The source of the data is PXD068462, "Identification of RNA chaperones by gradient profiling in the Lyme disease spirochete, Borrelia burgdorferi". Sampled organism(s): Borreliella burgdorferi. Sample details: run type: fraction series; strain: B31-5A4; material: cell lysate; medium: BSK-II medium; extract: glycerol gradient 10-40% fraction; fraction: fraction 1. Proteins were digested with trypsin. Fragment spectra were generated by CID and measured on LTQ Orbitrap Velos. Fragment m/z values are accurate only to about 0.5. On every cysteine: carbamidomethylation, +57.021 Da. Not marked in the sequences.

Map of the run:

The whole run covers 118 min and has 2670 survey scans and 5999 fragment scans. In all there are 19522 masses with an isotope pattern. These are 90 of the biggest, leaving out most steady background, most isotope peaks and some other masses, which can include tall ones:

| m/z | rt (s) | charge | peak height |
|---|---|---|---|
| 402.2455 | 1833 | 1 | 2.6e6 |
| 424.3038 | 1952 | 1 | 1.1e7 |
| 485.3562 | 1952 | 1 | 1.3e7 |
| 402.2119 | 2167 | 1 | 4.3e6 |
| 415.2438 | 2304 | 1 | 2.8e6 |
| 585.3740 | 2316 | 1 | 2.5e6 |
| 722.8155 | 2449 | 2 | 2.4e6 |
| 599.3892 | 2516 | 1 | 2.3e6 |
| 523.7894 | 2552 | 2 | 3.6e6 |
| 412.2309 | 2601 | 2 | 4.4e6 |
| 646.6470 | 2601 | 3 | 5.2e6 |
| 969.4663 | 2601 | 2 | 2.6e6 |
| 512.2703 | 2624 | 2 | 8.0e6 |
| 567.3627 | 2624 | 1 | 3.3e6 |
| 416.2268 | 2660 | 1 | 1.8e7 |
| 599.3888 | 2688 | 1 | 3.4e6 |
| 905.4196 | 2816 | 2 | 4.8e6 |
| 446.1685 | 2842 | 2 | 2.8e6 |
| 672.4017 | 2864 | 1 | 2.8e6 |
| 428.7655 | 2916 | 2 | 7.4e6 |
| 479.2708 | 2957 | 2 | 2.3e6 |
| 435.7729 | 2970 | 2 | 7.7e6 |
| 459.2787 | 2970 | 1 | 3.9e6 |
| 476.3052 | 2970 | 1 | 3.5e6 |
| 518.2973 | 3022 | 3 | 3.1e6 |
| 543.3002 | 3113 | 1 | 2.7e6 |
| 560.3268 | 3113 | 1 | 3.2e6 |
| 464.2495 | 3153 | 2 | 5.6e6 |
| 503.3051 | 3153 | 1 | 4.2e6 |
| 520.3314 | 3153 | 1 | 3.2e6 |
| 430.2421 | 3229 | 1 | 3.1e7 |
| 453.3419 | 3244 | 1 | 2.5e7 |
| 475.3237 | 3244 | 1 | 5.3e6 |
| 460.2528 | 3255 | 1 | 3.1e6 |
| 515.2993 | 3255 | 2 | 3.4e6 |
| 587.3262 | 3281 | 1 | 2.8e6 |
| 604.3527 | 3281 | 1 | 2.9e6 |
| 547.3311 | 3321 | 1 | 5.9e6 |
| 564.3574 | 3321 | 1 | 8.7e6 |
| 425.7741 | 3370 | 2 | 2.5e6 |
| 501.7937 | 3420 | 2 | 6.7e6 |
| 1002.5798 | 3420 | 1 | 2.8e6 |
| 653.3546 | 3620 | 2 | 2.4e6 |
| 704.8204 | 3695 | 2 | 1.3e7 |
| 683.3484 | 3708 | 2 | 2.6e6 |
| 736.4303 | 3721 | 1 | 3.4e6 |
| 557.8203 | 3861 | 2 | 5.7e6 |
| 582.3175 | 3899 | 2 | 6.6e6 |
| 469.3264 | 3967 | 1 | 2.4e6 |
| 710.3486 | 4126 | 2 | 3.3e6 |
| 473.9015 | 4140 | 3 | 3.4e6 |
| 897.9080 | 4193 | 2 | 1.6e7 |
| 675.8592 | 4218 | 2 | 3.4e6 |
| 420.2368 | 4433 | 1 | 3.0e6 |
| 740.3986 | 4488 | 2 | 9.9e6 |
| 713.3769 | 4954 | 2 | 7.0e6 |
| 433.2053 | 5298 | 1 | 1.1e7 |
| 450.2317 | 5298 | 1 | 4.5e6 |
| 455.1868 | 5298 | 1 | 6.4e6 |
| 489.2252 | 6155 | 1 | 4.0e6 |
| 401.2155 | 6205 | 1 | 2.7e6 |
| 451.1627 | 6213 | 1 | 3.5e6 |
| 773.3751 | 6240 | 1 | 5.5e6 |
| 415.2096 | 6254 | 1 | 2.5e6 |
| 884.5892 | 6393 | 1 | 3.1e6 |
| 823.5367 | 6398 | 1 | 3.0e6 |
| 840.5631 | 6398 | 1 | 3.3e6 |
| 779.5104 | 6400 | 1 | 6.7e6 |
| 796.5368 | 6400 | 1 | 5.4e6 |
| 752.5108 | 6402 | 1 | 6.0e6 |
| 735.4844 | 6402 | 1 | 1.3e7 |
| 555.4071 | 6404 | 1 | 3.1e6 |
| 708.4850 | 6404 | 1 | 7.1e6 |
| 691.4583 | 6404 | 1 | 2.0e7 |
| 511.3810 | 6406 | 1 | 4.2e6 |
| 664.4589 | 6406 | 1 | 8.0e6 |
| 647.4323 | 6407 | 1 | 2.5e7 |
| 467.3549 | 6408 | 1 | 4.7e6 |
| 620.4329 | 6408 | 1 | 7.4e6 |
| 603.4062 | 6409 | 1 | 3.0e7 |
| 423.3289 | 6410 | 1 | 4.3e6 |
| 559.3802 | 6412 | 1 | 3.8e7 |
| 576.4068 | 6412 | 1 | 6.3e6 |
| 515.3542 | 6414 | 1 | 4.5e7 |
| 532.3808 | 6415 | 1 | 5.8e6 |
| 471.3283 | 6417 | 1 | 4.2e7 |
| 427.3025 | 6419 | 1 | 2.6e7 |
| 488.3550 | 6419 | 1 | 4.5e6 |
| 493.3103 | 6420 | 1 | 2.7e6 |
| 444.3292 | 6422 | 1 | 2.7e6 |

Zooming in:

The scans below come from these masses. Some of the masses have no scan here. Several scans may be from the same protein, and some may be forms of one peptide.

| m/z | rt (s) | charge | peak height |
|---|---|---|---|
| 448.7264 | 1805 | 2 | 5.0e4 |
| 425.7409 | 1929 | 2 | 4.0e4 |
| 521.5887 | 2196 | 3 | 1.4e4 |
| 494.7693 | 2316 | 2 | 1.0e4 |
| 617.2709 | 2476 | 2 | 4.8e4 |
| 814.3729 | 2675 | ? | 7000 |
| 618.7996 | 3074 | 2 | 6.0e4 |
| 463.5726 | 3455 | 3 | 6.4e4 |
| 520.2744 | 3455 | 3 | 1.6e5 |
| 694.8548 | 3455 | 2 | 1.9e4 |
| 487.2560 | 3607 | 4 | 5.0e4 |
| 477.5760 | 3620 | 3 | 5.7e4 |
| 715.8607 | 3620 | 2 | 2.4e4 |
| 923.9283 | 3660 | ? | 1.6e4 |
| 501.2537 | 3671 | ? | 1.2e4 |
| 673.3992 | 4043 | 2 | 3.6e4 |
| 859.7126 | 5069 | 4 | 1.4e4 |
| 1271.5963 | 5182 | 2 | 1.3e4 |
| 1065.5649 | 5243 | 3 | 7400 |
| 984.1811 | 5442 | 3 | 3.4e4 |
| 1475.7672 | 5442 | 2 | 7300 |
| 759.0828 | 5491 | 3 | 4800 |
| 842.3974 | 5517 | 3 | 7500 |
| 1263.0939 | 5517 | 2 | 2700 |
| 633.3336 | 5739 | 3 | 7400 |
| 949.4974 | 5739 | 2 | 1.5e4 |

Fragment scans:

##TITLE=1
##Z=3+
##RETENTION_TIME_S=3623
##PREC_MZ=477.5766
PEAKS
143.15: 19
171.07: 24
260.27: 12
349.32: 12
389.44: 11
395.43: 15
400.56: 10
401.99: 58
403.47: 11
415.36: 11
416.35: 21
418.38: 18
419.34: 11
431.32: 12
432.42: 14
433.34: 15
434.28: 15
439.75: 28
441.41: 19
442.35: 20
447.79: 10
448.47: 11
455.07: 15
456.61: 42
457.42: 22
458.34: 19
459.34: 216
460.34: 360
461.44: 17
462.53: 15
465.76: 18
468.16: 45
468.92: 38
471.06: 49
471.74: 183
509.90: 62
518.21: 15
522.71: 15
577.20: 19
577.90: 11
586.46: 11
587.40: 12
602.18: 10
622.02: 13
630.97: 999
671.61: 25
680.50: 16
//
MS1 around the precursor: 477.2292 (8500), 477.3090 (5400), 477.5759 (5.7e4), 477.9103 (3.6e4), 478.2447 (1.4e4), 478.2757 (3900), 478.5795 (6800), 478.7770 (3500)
Match: AVSEHEFIEEIK
Confidence: 0.99
Protein: DnaK suppressor, putative (BB_0168, O51190)
Fragment annotation:
mz,ion
171.07,b2
471.74,prec-H2O+++
630.97,y10++

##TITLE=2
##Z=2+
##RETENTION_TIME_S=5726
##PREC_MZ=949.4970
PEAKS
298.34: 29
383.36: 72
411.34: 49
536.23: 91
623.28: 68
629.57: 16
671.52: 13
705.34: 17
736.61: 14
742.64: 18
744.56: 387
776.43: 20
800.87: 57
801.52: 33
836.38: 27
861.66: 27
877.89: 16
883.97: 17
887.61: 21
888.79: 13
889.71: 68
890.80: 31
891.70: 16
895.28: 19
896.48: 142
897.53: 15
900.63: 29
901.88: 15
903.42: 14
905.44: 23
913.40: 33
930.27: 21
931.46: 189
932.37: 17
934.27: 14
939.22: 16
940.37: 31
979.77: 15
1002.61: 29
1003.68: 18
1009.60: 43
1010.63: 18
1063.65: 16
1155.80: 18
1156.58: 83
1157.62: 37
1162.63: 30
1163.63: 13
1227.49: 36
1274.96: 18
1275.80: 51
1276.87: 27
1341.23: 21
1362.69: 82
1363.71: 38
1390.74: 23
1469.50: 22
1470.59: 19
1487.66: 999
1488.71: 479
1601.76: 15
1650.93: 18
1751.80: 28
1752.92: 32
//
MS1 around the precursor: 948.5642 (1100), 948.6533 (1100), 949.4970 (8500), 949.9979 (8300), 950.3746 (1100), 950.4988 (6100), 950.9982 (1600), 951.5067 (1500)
Match: LLAIPYAFLCISCQTK
Confidence: 0.99
Protein: DnaK suppressor, putative (BB_0168, O51190)
Fragment annotation:
mz,ion
298.34,b3
383.36,a4
411.34,b4
536.23,y4
623.28,y5
744.56,y12++
800.87,y13++
836.38,y14++
861.66,a8
889.71,b8
890.80,b8 isotope
896.48,y7
897.53,y7 isotope
1002.61,b9
1003.68,b9 isotope
1009.60,y8
1010.63,y8 isotope
1156.58,y9
1157.62,y9 isotope
1162.63,b10
1163.63,b10 isotope
1227.49,y10
1275.80,b11
1276.87,b11 isotope
1362.69,b12
1363.71,b12 isotope
1390.74,y11
1487.66,y12
1488.71,y12 isotope
1751.80,b15
1752.92,b15 isotope

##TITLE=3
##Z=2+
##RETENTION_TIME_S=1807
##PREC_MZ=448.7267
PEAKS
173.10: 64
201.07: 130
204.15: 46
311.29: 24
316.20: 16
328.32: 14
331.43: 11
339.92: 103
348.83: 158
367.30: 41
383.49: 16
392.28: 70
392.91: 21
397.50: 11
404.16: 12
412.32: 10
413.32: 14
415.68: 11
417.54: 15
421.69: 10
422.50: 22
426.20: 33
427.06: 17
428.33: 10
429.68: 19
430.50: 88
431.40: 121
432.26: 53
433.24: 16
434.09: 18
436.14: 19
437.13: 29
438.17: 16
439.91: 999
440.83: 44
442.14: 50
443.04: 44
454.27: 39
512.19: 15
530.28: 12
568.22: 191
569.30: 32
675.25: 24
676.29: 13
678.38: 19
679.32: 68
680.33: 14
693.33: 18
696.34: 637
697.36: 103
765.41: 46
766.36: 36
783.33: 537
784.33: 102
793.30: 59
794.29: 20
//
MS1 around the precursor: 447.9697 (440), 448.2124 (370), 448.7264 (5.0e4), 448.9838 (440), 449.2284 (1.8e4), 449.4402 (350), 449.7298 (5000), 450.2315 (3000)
Match: ISQNSYGK
Confidence: 0.99
Protein: DnaK suppressor, putative (BB_0168, O51190)
Fragment annotation:
mz,ion
173.10,a2
201.07,b2
204.15,y2
311.29,b3-H2O
339.92,y6-H2O++
348.83,y6++
367.30,y3
392.28,y7++
426.20,b4-NH3
437.13,y4-NH3
439.91,prec-H2O++
454.27,y4
568.22,y5
569.30,y5 isotope
675.25,b6-H2O
679.32,y6-NH3
680.33,y6-NH3 isotope
696.34,y6
697.36,y6 isotope
765.41,y7-H2O
783.33,y7
784.33,y7 isotope

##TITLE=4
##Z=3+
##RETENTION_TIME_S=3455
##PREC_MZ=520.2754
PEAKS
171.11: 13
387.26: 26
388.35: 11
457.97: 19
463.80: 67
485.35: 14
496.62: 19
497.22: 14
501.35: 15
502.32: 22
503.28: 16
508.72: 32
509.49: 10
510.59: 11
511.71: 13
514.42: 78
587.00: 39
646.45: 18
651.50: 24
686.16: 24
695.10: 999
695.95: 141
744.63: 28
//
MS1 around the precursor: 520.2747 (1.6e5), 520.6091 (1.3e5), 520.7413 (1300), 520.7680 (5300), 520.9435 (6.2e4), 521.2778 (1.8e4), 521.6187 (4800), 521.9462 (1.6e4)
Match: AVSEHEFIEEIKK
Confidence: 0.99
Protein: DnaK suppressor, putative (BB_0168, O51190)
Fragment annotation:
mz,ion
387.26,b4
463.80,y11+++
514.42,prec-H2O+++
651.50,y10++
695.10,y11++
744.63,y12++

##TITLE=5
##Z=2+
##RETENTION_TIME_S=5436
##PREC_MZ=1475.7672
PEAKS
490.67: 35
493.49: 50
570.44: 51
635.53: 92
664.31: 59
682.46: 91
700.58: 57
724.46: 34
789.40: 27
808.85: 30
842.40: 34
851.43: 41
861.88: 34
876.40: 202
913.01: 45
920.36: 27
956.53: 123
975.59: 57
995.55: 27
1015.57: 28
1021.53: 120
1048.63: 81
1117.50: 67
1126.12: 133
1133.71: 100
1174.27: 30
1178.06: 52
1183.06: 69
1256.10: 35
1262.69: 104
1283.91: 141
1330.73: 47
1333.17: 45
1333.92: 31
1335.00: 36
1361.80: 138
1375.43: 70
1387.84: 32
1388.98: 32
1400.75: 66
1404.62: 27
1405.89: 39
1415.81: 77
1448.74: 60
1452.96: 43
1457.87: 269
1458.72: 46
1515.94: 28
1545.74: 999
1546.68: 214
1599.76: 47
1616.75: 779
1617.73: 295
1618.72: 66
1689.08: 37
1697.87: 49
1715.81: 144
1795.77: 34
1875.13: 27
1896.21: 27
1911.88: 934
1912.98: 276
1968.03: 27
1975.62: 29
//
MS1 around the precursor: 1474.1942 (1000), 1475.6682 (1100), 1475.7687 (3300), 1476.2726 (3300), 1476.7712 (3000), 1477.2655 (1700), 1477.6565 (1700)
Match: GLDVTTLPLEPVVAPSVESAVSLGESNNR
Confidence: 0.99
Protein: Lipoprotein, putative (BB_H37, O50692)
Fragment annotation:
mz,ion
682.46,b7-H2O
789.40,y7
808.85,y16++
876.40,y8
956.53,y19++
975.59,y9
1021.53,b10-H2O
1126.12,y22++
1133.71,y11
1262.69,y12
1283.91,y25++
1333.17,y26++
1361.80,y13
1387.84,b14-H2O
1388.98,b14-H2O isotope
1405.89,b14
1448.74,y14
1545.74,y15
1546.68,y15 isotope
1599.76,y16-NH3
1616.75,y16
1617.73,y16 isotope
1689.08,b17
1697.87,y17-H2O
1715.81,y17
1911.88,y19
1912.98,y19 isotope

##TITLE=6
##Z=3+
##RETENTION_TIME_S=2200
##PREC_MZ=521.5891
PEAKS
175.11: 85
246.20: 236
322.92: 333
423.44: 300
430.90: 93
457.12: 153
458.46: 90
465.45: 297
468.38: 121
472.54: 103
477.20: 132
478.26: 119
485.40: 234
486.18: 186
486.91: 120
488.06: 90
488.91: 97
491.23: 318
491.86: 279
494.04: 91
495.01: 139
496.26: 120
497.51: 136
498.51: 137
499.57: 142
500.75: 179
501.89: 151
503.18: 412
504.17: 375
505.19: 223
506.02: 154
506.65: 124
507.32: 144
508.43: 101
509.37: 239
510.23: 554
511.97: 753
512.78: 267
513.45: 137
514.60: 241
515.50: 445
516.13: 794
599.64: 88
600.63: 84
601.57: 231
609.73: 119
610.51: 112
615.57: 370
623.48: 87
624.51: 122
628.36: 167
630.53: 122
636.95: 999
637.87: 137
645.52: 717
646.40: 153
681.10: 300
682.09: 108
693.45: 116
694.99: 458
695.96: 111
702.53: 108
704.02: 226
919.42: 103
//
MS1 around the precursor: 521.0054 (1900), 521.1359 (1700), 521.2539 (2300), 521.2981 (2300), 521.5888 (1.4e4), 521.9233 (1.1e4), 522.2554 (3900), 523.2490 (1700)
Match: CLACEREIARER
Confidence: 0.99
Protein: DnaK suppressor, putative (BB_0168, O51190)
Fragment annotation:
mz,ion
175.11,y1
246.20,a2
322.92,y5++
465.45,y7++
515.50,prec-H2O+++
609.73,y9++
630.53,b10++
645.52,y10++
694.99,b11++
919.42,b7

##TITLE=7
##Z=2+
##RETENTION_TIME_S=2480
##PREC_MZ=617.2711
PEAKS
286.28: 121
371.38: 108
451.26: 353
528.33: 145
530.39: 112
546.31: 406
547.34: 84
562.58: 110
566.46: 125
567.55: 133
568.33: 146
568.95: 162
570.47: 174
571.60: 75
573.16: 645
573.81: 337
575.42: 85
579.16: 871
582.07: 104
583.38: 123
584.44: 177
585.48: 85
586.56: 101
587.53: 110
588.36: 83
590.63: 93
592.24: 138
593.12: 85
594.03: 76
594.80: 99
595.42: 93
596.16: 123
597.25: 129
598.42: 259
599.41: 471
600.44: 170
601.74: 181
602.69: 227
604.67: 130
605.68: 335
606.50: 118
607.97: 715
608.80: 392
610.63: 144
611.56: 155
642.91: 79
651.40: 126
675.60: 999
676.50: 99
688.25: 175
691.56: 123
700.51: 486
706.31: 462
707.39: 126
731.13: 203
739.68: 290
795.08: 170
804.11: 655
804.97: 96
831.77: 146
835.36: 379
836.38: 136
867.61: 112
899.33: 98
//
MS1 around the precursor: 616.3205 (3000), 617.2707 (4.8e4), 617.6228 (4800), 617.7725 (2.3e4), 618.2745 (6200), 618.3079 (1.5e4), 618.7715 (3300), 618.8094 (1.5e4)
Match: LGDIECPNCR
Confidence: 0.99
Protein: DZANK-type domain-containing protein (BB_0661, O51605)
Fragment annotation:
mz,ion
286.28,b3
528.33,b5
546.31,y4
547.34,y4 isotope
607.97,prec-H2O++
688.25,b6
706.31,y5
707.39,y5 isotope
835.36,y6
836.38,y6 isotope
899.33,b8

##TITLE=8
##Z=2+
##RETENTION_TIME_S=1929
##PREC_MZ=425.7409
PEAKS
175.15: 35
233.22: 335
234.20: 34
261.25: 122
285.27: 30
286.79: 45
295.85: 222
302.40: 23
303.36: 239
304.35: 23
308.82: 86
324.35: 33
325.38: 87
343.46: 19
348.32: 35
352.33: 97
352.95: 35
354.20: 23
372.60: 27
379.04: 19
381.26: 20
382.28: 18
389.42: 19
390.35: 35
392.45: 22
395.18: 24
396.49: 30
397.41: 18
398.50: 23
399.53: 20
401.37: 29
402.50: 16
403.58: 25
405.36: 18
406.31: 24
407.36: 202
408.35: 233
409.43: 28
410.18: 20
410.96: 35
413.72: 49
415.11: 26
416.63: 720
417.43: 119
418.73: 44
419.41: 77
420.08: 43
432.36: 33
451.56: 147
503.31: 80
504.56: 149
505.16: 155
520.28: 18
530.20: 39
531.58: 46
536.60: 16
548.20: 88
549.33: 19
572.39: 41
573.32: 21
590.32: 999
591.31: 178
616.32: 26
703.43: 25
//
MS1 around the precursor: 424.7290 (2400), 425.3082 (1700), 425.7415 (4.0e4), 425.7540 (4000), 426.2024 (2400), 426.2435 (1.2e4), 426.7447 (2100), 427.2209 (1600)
Match: FLSAEKR
Confidence: 0.99
Protein: DnaK suppressor, putative (BB_0168, O51190)
Fragment annotation:
mz,ion
175.15,y1
233.22,a2
261.25,b2
285.27,y2-H2O
295.85,y5++
303.36,y2
348.32,b3
352.33,y6++
401.37,b4-H2O
416.63,prec-H2O++
432.36,y3
503.31,y4
530.20,b5-H2O
548.20,b5
549.33,b5 isotope
572.39,y5-H2O
590.32,y5
591.31,y5 isotope
703.43,y6

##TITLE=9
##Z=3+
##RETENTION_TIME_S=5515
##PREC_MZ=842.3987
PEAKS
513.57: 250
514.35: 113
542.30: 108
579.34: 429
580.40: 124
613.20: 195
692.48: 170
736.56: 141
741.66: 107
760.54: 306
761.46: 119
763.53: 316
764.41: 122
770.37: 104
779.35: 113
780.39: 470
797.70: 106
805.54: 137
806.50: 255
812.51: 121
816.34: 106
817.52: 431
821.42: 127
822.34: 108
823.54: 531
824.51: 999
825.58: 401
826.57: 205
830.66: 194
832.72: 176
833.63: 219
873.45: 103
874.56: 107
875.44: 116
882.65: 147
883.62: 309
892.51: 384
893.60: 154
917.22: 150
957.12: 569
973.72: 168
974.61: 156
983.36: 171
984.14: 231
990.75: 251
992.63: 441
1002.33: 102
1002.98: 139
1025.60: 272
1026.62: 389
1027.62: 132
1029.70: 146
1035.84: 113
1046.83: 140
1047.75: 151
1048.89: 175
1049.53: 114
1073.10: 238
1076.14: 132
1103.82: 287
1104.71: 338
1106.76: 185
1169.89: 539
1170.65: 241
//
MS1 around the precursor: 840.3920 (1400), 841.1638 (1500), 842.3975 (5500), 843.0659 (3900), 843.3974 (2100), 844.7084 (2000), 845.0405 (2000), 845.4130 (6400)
Match: DVVDIAFDNMDGNNLEALGFVEK
Confidence: 0.90
Protein: DnaK suppressor, putative (BB_0168, O51190)
Fragment annotation:
mz,ion
542.30,b5
579.34,y5
580.40,y5 isotope
692.48,y6
760.54,b7
761.46,b7 isotope
763.53,y7
764.41,y7 isotope
817.52,b15++
874.56,y8-H2O or y16-H2O++
875.44,b8
883.62,y16++
892.51,y8
893.60,y8 isotope
957.12,y17++
992.63,y18++
1076.14,b20++
1106.76,y20++

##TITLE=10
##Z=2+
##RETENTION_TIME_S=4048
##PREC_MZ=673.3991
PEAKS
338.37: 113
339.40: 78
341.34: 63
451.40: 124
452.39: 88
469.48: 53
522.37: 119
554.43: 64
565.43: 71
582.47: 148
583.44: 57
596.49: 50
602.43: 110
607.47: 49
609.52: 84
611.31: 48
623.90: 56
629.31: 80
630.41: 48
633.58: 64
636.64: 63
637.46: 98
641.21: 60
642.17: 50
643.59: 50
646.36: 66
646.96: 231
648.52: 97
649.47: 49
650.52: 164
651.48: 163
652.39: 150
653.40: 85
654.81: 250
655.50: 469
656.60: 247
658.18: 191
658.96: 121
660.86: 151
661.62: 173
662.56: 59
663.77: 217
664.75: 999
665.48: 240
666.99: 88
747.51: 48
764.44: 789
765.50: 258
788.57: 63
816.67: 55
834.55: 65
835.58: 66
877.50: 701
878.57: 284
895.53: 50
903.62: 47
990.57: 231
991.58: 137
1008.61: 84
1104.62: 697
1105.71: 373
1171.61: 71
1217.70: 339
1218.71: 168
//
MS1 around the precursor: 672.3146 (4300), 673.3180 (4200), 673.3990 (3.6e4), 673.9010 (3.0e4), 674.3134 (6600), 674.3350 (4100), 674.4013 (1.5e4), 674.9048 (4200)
Match: KLNLINQALYR
Confidence: 0.99
Protein: DnaK suppressor, putative (BB_0168, O51190)
Fragment annotation:
mz,ion
338.37,b3-H2O or y2
451.40,b4-H2O or y3
469.48,b4
522.37,y4
554.43,a5
565.43,b5-NH3
582.47,b5
583.44,b5 isotope
609.52,y10++
650.52,y5
664.75,prec-H2O++
764.44,y6
765.50,y6 isotope
877.50,y7
895.53,b8
990.57,y8
1008.61,b9
1104.62,y9
1105.71,y9 isotope
1171.61,b10
1217.70,y10
1218.71,y10 isotope

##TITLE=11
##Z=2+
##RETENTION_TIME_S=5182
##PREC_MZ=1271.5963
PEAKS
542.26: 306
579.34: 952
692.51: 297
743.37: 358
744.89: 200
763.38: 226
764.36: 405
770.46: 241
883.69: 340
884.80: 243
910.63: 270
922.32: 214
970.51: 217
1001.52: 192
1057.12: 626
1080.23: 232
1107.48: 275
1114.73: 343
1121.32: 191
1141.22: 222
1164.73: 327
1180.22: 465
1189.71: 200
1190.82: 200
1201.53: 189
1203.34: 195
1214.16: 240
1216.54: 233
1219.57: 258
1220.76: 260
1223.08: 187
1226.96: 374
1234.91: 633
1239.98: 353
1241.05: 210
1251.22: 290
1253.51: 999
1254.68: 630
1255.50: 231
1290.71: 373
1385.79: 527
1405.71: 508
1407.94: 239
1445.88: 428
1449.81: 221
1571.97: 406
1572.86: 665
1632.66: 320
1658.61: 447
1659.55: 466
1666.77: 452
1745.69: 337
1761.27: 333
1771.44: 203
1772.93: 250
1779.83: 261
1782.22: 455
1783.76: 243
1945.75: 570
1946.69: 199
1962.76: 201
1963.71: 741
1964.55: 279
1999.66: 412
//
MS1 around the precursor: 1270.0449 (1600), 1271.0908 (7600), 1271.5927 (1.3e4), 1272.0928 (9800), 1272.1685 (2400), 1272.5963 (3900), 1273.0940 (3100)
Match: DVVDIAFDNM[Oxidation]DGNNLEALGFVEK via the M+1 peak
Confidence: 0.90
Protein: DnaK suppressor, putative (BB_0168, O51190)
Fragment annotation:
mz,ion
542.26,b5
579.34,y5
692.51,y6
763.38,y7
1057.12,y19++
1114.73,y20++
1216.54,y11-NH3
1290.71,y12
1405.71,y13
1632.66,b15-NH3
1666.77,y15
1962.76,b18

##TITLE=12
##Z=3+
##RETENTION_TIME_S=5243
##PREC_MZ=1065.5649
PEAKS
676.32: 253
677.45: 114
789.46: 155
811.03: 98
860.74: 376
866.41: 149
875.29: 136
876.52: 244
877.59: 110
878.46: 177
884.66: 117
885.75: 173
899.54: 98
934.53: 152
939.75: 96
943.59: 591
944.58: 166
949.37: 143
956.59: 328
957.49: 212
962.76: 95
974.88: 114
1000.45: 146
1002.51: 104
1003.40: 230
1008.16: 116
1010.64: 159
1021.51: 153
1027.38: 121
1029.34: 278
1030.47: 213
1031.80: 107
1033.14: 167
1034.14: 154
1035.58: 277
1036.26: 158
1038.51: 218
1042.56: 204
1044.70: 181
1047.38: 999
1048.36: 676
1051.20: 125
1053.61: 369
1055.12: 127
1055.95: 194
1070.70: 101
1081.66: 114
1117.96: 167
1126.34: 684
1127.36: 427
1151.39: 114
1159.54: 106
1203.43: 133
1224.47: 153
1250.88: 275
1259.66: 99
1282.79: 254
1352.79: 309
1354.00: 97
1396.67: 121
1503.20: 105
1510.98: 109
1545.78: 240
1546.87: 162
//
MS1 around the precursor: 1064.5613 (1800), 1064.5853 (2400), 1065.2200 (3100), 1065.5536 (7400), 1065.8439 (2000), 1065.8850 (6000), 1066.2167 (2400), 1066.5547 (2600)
Match: DKGLDVTTLPLEPVVAPSVESAVSLGESNNR via the M+1 peak
Confidence: 0.85
Protein: Lipoprotein, putative (BB_H37, O50692)
Fragment annotation:
mz,ion
676.32,y6
677.45,y6 isotope
789.46,y7
876.52,y8
877.59,y8 isotope
943.59,b9
944.58,b9 isotope
956.59,y19++
1126.34,y22++
1203.43,b24++
1250.88,b25-H2O++
1259.66,b25++
1282.79,b12
1352.79,b27++
1545.78,y15
1546.87,y15 isotope

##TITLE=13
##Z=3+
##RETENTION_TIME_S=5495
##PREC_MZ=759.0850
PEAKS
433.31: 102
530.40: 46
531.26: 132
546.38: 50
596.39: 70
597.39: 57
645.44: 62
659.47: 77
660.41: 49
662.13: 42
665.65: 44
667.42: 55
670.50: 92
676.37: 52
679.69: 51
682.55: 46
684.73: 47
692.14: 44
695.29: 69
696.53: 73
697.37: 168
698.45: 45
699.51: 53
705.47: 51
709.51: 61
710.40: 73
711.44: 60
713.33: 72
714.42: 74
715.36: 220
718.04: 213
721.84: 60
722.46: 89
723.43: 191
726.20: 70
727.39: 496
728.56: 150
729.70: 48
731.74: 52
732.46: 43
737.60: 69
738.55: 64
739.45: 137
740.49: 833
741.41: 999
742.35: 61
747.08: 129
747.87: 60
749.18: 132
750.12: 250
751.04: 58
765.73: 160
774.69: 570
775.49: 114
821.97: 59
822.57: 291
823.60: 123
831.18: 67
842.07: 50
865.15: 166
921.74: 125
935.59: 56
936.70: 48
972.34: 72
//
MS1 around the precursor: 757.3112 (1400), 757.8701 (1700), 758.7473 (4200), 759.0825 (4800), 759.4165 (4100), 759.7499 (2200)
Match: TGLNDIIPVSNNTIYILTQGK via the M+1 peak
Confidence: 0.85
Protein: Uncharacterized protein BB_0028 (BB_0028, O51059)
Fragment annotation:
mz,ion
433.31,y4
546.38,y5
659.47,y6
670.50,b13++
718.04,b14-H2O++
774.69,y14++
822.57,y7
823.60,y7 isotope
865.15,b16++
921.74,b17++
935.59,y8

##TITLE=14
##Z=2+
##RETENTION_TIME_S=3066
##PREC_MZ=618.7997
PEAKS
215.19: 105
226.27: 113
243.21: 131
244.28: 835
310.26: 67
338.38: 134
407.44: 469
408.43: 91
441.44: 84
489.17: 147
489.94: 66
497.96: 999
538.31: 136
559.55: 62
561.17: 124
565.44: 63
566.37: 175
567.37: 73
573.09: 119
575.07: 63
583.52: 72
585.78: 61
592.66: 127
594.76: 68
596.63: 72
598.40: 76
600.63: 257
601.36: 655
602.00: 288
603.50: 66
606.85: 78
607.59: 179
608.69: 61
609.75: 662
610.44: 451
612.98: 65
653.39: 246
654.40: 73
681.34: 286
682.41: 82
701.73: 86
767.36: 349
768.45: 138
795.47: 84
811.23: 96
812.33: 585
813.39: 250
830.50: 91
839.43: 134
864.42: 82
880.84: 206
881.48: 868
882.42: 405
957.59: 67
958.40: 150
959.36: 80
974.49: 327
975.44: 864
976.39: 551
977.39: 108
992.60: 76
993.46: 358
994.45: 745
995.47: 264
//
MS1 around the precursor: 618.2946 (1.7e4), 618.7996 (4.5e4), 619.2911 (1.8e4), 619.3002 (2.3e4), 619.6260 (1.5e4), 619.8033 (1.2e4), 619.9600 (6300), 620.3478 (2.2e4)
Match: EIINNDMYPK
Confidence: 0.99
Protein: DnaK suppressor, putative (BB_0168, O51190)
Fragment annotation:
mz,ion
215.19,a2
226.27,y2-H2O
243.21,b2
244.28,y2
338.38,b3-H2O
407.44,y3
408.43,y3 isotope
441.44,y7++
497.96,y8++
538.31,y4
566.37,b5-H2O
609.75,prec-H2O++
653.39,y5
654.40,y5 isotope
681.34,b6-H2O
767.36,y6
768.45,y6 isotope
830.50,b7
864.42,y7-NH3
881.48,y7
882.42,y7 isotope
975.44,b8-H2O
976.39,b8-H2O isotope
993.46,b8
994.45,y8
995.47,y8 isotope

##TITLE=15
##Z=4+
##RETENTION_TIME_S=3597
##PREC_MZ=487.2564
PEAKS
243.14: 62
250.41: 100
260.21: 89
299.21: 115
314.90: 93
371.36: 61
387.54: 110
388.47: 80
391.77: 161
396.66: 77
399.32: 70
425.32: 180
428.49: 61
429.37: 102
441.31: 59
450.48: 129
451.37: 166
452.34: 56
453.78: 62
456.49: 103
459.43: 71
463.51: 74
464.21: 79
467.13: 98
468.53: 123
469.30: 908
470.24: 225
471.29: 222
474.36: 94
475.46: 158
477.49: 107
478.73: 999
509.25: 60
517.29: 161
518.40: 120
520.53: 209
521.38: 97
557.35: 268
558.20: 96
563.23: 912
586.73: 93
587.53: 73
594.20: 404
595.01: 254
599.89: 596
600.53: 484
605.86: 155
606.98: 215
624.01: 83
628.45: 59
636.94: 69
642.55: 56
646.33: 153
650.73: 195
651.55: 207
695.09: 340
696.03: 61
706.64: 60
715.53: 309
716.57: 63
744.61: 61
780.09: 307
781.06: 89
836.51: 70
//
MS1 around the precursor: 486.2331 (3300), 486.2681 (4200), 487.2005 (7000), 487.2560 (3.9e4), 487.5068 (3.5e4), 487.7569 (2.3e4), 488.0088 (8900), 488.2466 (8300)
Compared with scan 4, this peptide measures about 387.19 Da heavier. Recurring here: that scan's y10++, y11++ and y12++.
Match: MQKAVSEHEFIEEIKK
Confidence: 0.99
Protein: DnaK suppressor, putative (BB_0168, O51190)
Fragment annotation:
mz,ion
243.14,b2-NH3
260.21,b2
391.77,y9+++
441.31,b4-H2O
453.78,y7++
456.49,b8++
459.43,b4
477.49,b12+++
517.29,y4
563.23,y14+++
586.73,y9++
594.20,b10++
605.86,y15+++
646.33,y5
650.73,b11++
651.55,y10++
695.09,y11++
715.53,b12++
744.61,y12++
780.09,y13++ or b13++
836.51,b14++

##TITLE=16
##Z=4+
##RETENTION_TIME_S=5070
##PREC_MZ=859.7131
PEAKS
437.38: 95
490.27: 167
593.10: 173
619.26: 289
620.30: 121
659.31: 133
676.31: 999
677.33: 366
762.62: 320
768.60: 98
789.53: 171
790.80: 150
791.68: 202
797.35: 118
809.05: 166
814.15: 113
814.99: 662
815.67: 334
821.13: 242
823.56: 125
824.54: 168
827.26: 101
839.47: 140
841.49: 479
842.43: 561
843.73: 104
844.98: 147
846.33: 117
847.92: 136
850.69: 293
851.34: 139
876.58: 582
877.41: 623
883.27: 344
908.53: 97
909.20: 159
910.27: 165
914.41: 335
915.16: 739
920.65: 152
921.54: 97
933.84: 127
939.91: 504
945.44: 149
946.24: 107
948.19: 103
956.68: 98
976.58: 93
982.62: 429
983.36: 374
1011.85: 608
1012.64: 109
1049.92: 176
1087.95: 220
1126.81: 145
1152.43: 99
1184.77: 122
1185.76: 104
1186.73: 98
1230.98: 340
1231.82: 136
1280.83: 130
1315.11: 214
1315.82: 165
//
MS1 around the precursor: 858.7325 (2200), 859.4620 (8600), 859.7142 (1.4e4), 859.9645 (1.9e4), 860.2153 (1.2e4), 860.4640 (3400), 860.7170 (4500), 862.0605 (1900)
Match: LKDKGLDVTTLPLEPVVAPSVESAVSLGESNNR via the M+1 peak
Confidence: 0.65
Next best: LKDKGLDVTTLPLEPVVAPSVESAVSLGESNN[Deamidated]R (prob. 0.10); LKDKGLDVTTLPLEPVVAPSVESAVSLGESN[Deamidated]NR (prob. 0.10)
The extra dalton could be deamidation or an isotope peak.
Protein: Lipoprotein, putative (BB_H37, O50692)
Fragment annotation, assuming the first:
mz,ion
490.27,y4
593.10,b11++
619.26,y5
620.30,y5 isotope
659.31,y6-NH3
676.31,y6
677.33,y6 isotope
762.62,b14++
789.53,y7
797.35,b23+++
809.05,y16++
876.58,y8
883.27,b26+++
910.27,b17++
939.91,b28+++
945.44,b18++
956.68,y19++
982.62,b29+++
1011.85,b30+++
1184.77,b11
1185.76,b11 isotope
1230.98,b24++

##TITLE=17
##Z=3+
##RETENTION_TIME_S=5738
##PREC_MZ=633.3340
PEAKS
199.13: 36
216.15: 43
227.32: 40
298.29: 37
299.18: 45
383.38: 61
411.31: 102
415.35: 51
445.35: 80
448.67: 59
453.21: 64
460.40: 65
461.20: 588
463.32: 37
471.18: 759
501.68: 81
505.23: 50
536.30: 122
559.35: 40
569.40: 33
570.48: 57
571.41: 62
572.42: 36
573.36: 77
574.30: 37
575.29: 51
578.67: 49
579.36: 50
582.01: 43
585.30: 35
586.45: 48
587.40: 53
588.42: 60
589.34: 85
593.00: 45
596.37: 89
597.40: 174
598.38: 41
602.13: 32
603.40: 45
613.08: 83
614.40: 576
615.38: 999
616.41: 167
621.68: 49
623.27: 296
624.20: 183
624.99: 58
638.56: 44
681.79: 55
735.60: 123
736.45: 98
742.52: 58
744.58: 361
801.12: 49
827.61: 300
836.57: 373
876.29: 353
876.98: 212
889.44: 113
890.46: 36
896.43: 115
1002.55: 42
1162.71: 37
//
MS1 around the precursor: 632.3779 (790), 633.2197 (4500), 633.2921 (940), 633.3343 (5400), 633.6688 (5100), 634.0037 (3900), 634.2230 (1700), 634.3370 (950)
The same neutral mass as scan 2, at another charge and at about the same time. Recurring here: that scan's b9, b10, y4, y5, y7, y12++, y13++ and y14++.
Match: LLAIPYAFLCISCQTK
Confidence: 0.99
Protein: DnaK suppressor, putative (BB_0168, O51190)
Fragment annotation:
mz,ion
199.13,a2
227.32,b2
298.29,b3
411.31,b4
445.35,b8++
501.68,b9++
505.23,y8++
536.30,y4
582.01,b10++
614.40,y10++
623.27,y5
638.56,b11++
735.60,y12-H2O++
742.52,b7
744.58,y12++
801.12,y13++
827.61,y14-H2O++
836.57,y14++
876.29,b15++
889.44,b8
890.46,b8 isotope
896.43,y7
1002.55,b9
1162.71,b10

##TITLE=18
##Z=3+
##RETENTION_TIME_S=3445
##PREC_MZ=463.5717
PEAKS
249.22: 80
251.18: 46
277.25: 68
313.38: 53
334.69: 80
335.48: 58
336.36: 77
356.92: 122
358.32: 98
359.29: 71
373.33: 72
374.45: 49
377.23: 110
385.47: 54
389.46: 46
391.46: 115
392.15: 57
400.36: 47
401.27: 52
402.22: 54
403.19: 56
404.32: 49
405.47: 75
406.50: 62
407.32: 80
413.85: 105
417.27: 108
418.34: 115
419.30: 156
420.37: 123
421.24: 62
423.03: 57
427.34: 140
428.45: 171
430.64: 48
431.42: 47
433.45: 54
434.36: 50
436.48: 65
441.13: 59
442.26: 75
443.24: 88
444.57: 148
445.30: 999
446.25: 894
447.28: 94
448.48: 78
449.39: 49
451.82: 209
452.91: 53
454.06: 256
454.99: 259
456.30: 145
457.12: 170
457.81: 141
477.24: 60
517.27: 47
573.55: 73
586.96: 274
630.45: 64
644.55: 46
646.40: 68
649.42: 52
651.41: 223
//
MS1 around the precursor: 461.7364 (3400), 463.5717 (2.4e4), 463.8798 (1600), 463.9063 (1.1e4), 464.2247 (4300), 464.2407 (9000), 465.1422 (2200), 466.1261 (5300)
Relative to scan 15, this peptide measures about 557.30 Da lighter. Recurring here: scan 15's y4, y5, y7++, y9++ and y10++.
Match: SEHEFIEEIKK
Confidence: 0.95
Protein: DnaK suppressor, putative (BB_0168, O51190)
Fragment annotation:
mz,ion
454.06,y7++
457.81,prec-H2O+++
517.27,y4
586.96,y9++
646.40,y5
651.41,y10++

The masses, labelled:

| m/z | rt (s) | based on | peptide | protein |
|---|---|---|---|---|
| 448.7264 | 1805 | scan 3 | ISQNSYGK | DnaK suppressor, putative (O51190) |
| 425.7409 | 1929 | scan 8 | FLSAEKR | DnaK suppressor, putative (O51190) |
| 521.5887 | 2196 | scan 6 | CLACEREIARER | DnaK suppressor, putative (O51190) |
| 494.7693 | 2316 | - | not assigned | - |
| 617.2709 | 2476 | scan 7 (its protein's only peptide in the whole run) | LGDIECPNCR | DZANK-type domain-containing protein (O51605) (rests on one peptide) |
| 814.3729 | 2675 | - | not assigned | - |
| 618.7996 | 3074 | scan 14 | EIINNDMYPK | DnaK suppressor, putative (O51190) |
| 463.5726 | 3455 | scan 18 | SEHEFIEEIKK | DnaK suppressor, putative (O51190) |
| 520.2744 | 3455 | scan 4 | AVSEHEFIEEIKK | DnaK suppressor, putative (O51190) |
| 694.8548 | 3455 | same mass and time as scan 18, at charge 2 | SEHEFIEEIKK | DnaK suppressor, putative (O51190) |
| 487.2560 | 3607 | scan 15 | MQKAVSEHEFIEEIKK | DnaK suppressor, putative (O51190) |
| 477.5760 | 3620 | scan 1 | AVSEHEFIEEIK | DnaK suppressor, putative (O51190) |
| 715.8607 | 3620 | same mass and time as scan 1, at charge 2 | AVSEHEFIEEIK | DnaK suppressor, putative (O51190) |
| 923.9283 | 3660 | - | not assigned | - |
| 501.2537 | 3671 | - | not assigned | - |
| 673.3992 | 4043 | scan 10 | KLNLINQALYR | DnaK suppressor, putative (O51190) |
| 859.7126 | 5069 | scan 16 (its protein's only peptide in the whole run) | LKDKGLDVTTLPLEPVVAPSVESAVSLGESNNR via the M+1 peak (uncertain) | Lipoprotein, putative (O50692) (rests on one peptide) |
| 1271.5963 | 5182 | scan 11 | DVVDIAFDNM[Oxidation]DGNNLEALGFVEK via the M+1 peak | DnaK suppressor, putative (O51190) |
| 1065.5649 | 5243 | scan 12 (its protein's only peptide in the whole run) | DKGLDVTTLPLEPVVAPSVESAVSLGESNNR via the M+1 peak | Lipoprotein, putative (O50692) (rests on one peptide) |
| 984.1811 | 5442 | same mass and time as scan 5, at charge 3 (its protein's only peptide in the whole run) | GLDVTTLPLEPVVAPSVESAVSLGESNNR | Lipoprotein, putative (O50692) (rests on one peptide) |
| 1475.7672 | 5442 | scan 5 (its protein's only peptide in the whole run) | GLDVTTLPLEPVVAPSVESAVSLGESNNR | Lipoprotein, putative (O50692) (rests on one peptide) |
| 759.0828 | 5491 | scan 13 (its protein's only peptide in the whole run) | TGLNDIIPVSNNTIYILTQGK via the M+1 peak | BB_0028 (rests on one peptide) |
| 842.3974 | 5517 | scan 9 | DVVDIAFDNMDGNNLEALGFVEK | DnaK suppressor, putative (O51190) |
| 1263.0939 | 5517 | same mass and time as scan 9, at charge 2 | DVVDIAFDNMDGNNLEALGFVEK | DnaK suppressor, putative (O51190) |
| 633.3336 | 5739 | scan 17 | LLAIPYAFLCISCQTK | DnaK suppressor, putative (O51190) |
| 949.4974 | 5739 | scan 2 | LLAIPYAFLCISCQTK | DnaK suppressor, putative (O51190) |

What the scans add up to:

- Scans 1, 2, 3, 4, 6, 8, 9, 10, 11, 14, 15, 17 and 18: 11 peptides of DnaK suppressor, putative (BB_0168, O51190). These scans cover residues 1-23, 38-70 and 72-118 of its 125 residues.
- Scans 5, 12 and 16: 3 peptides of Lipoprotein, putative (BB_H37, O50692). These scans cover residues 78-110 of its 312 residues.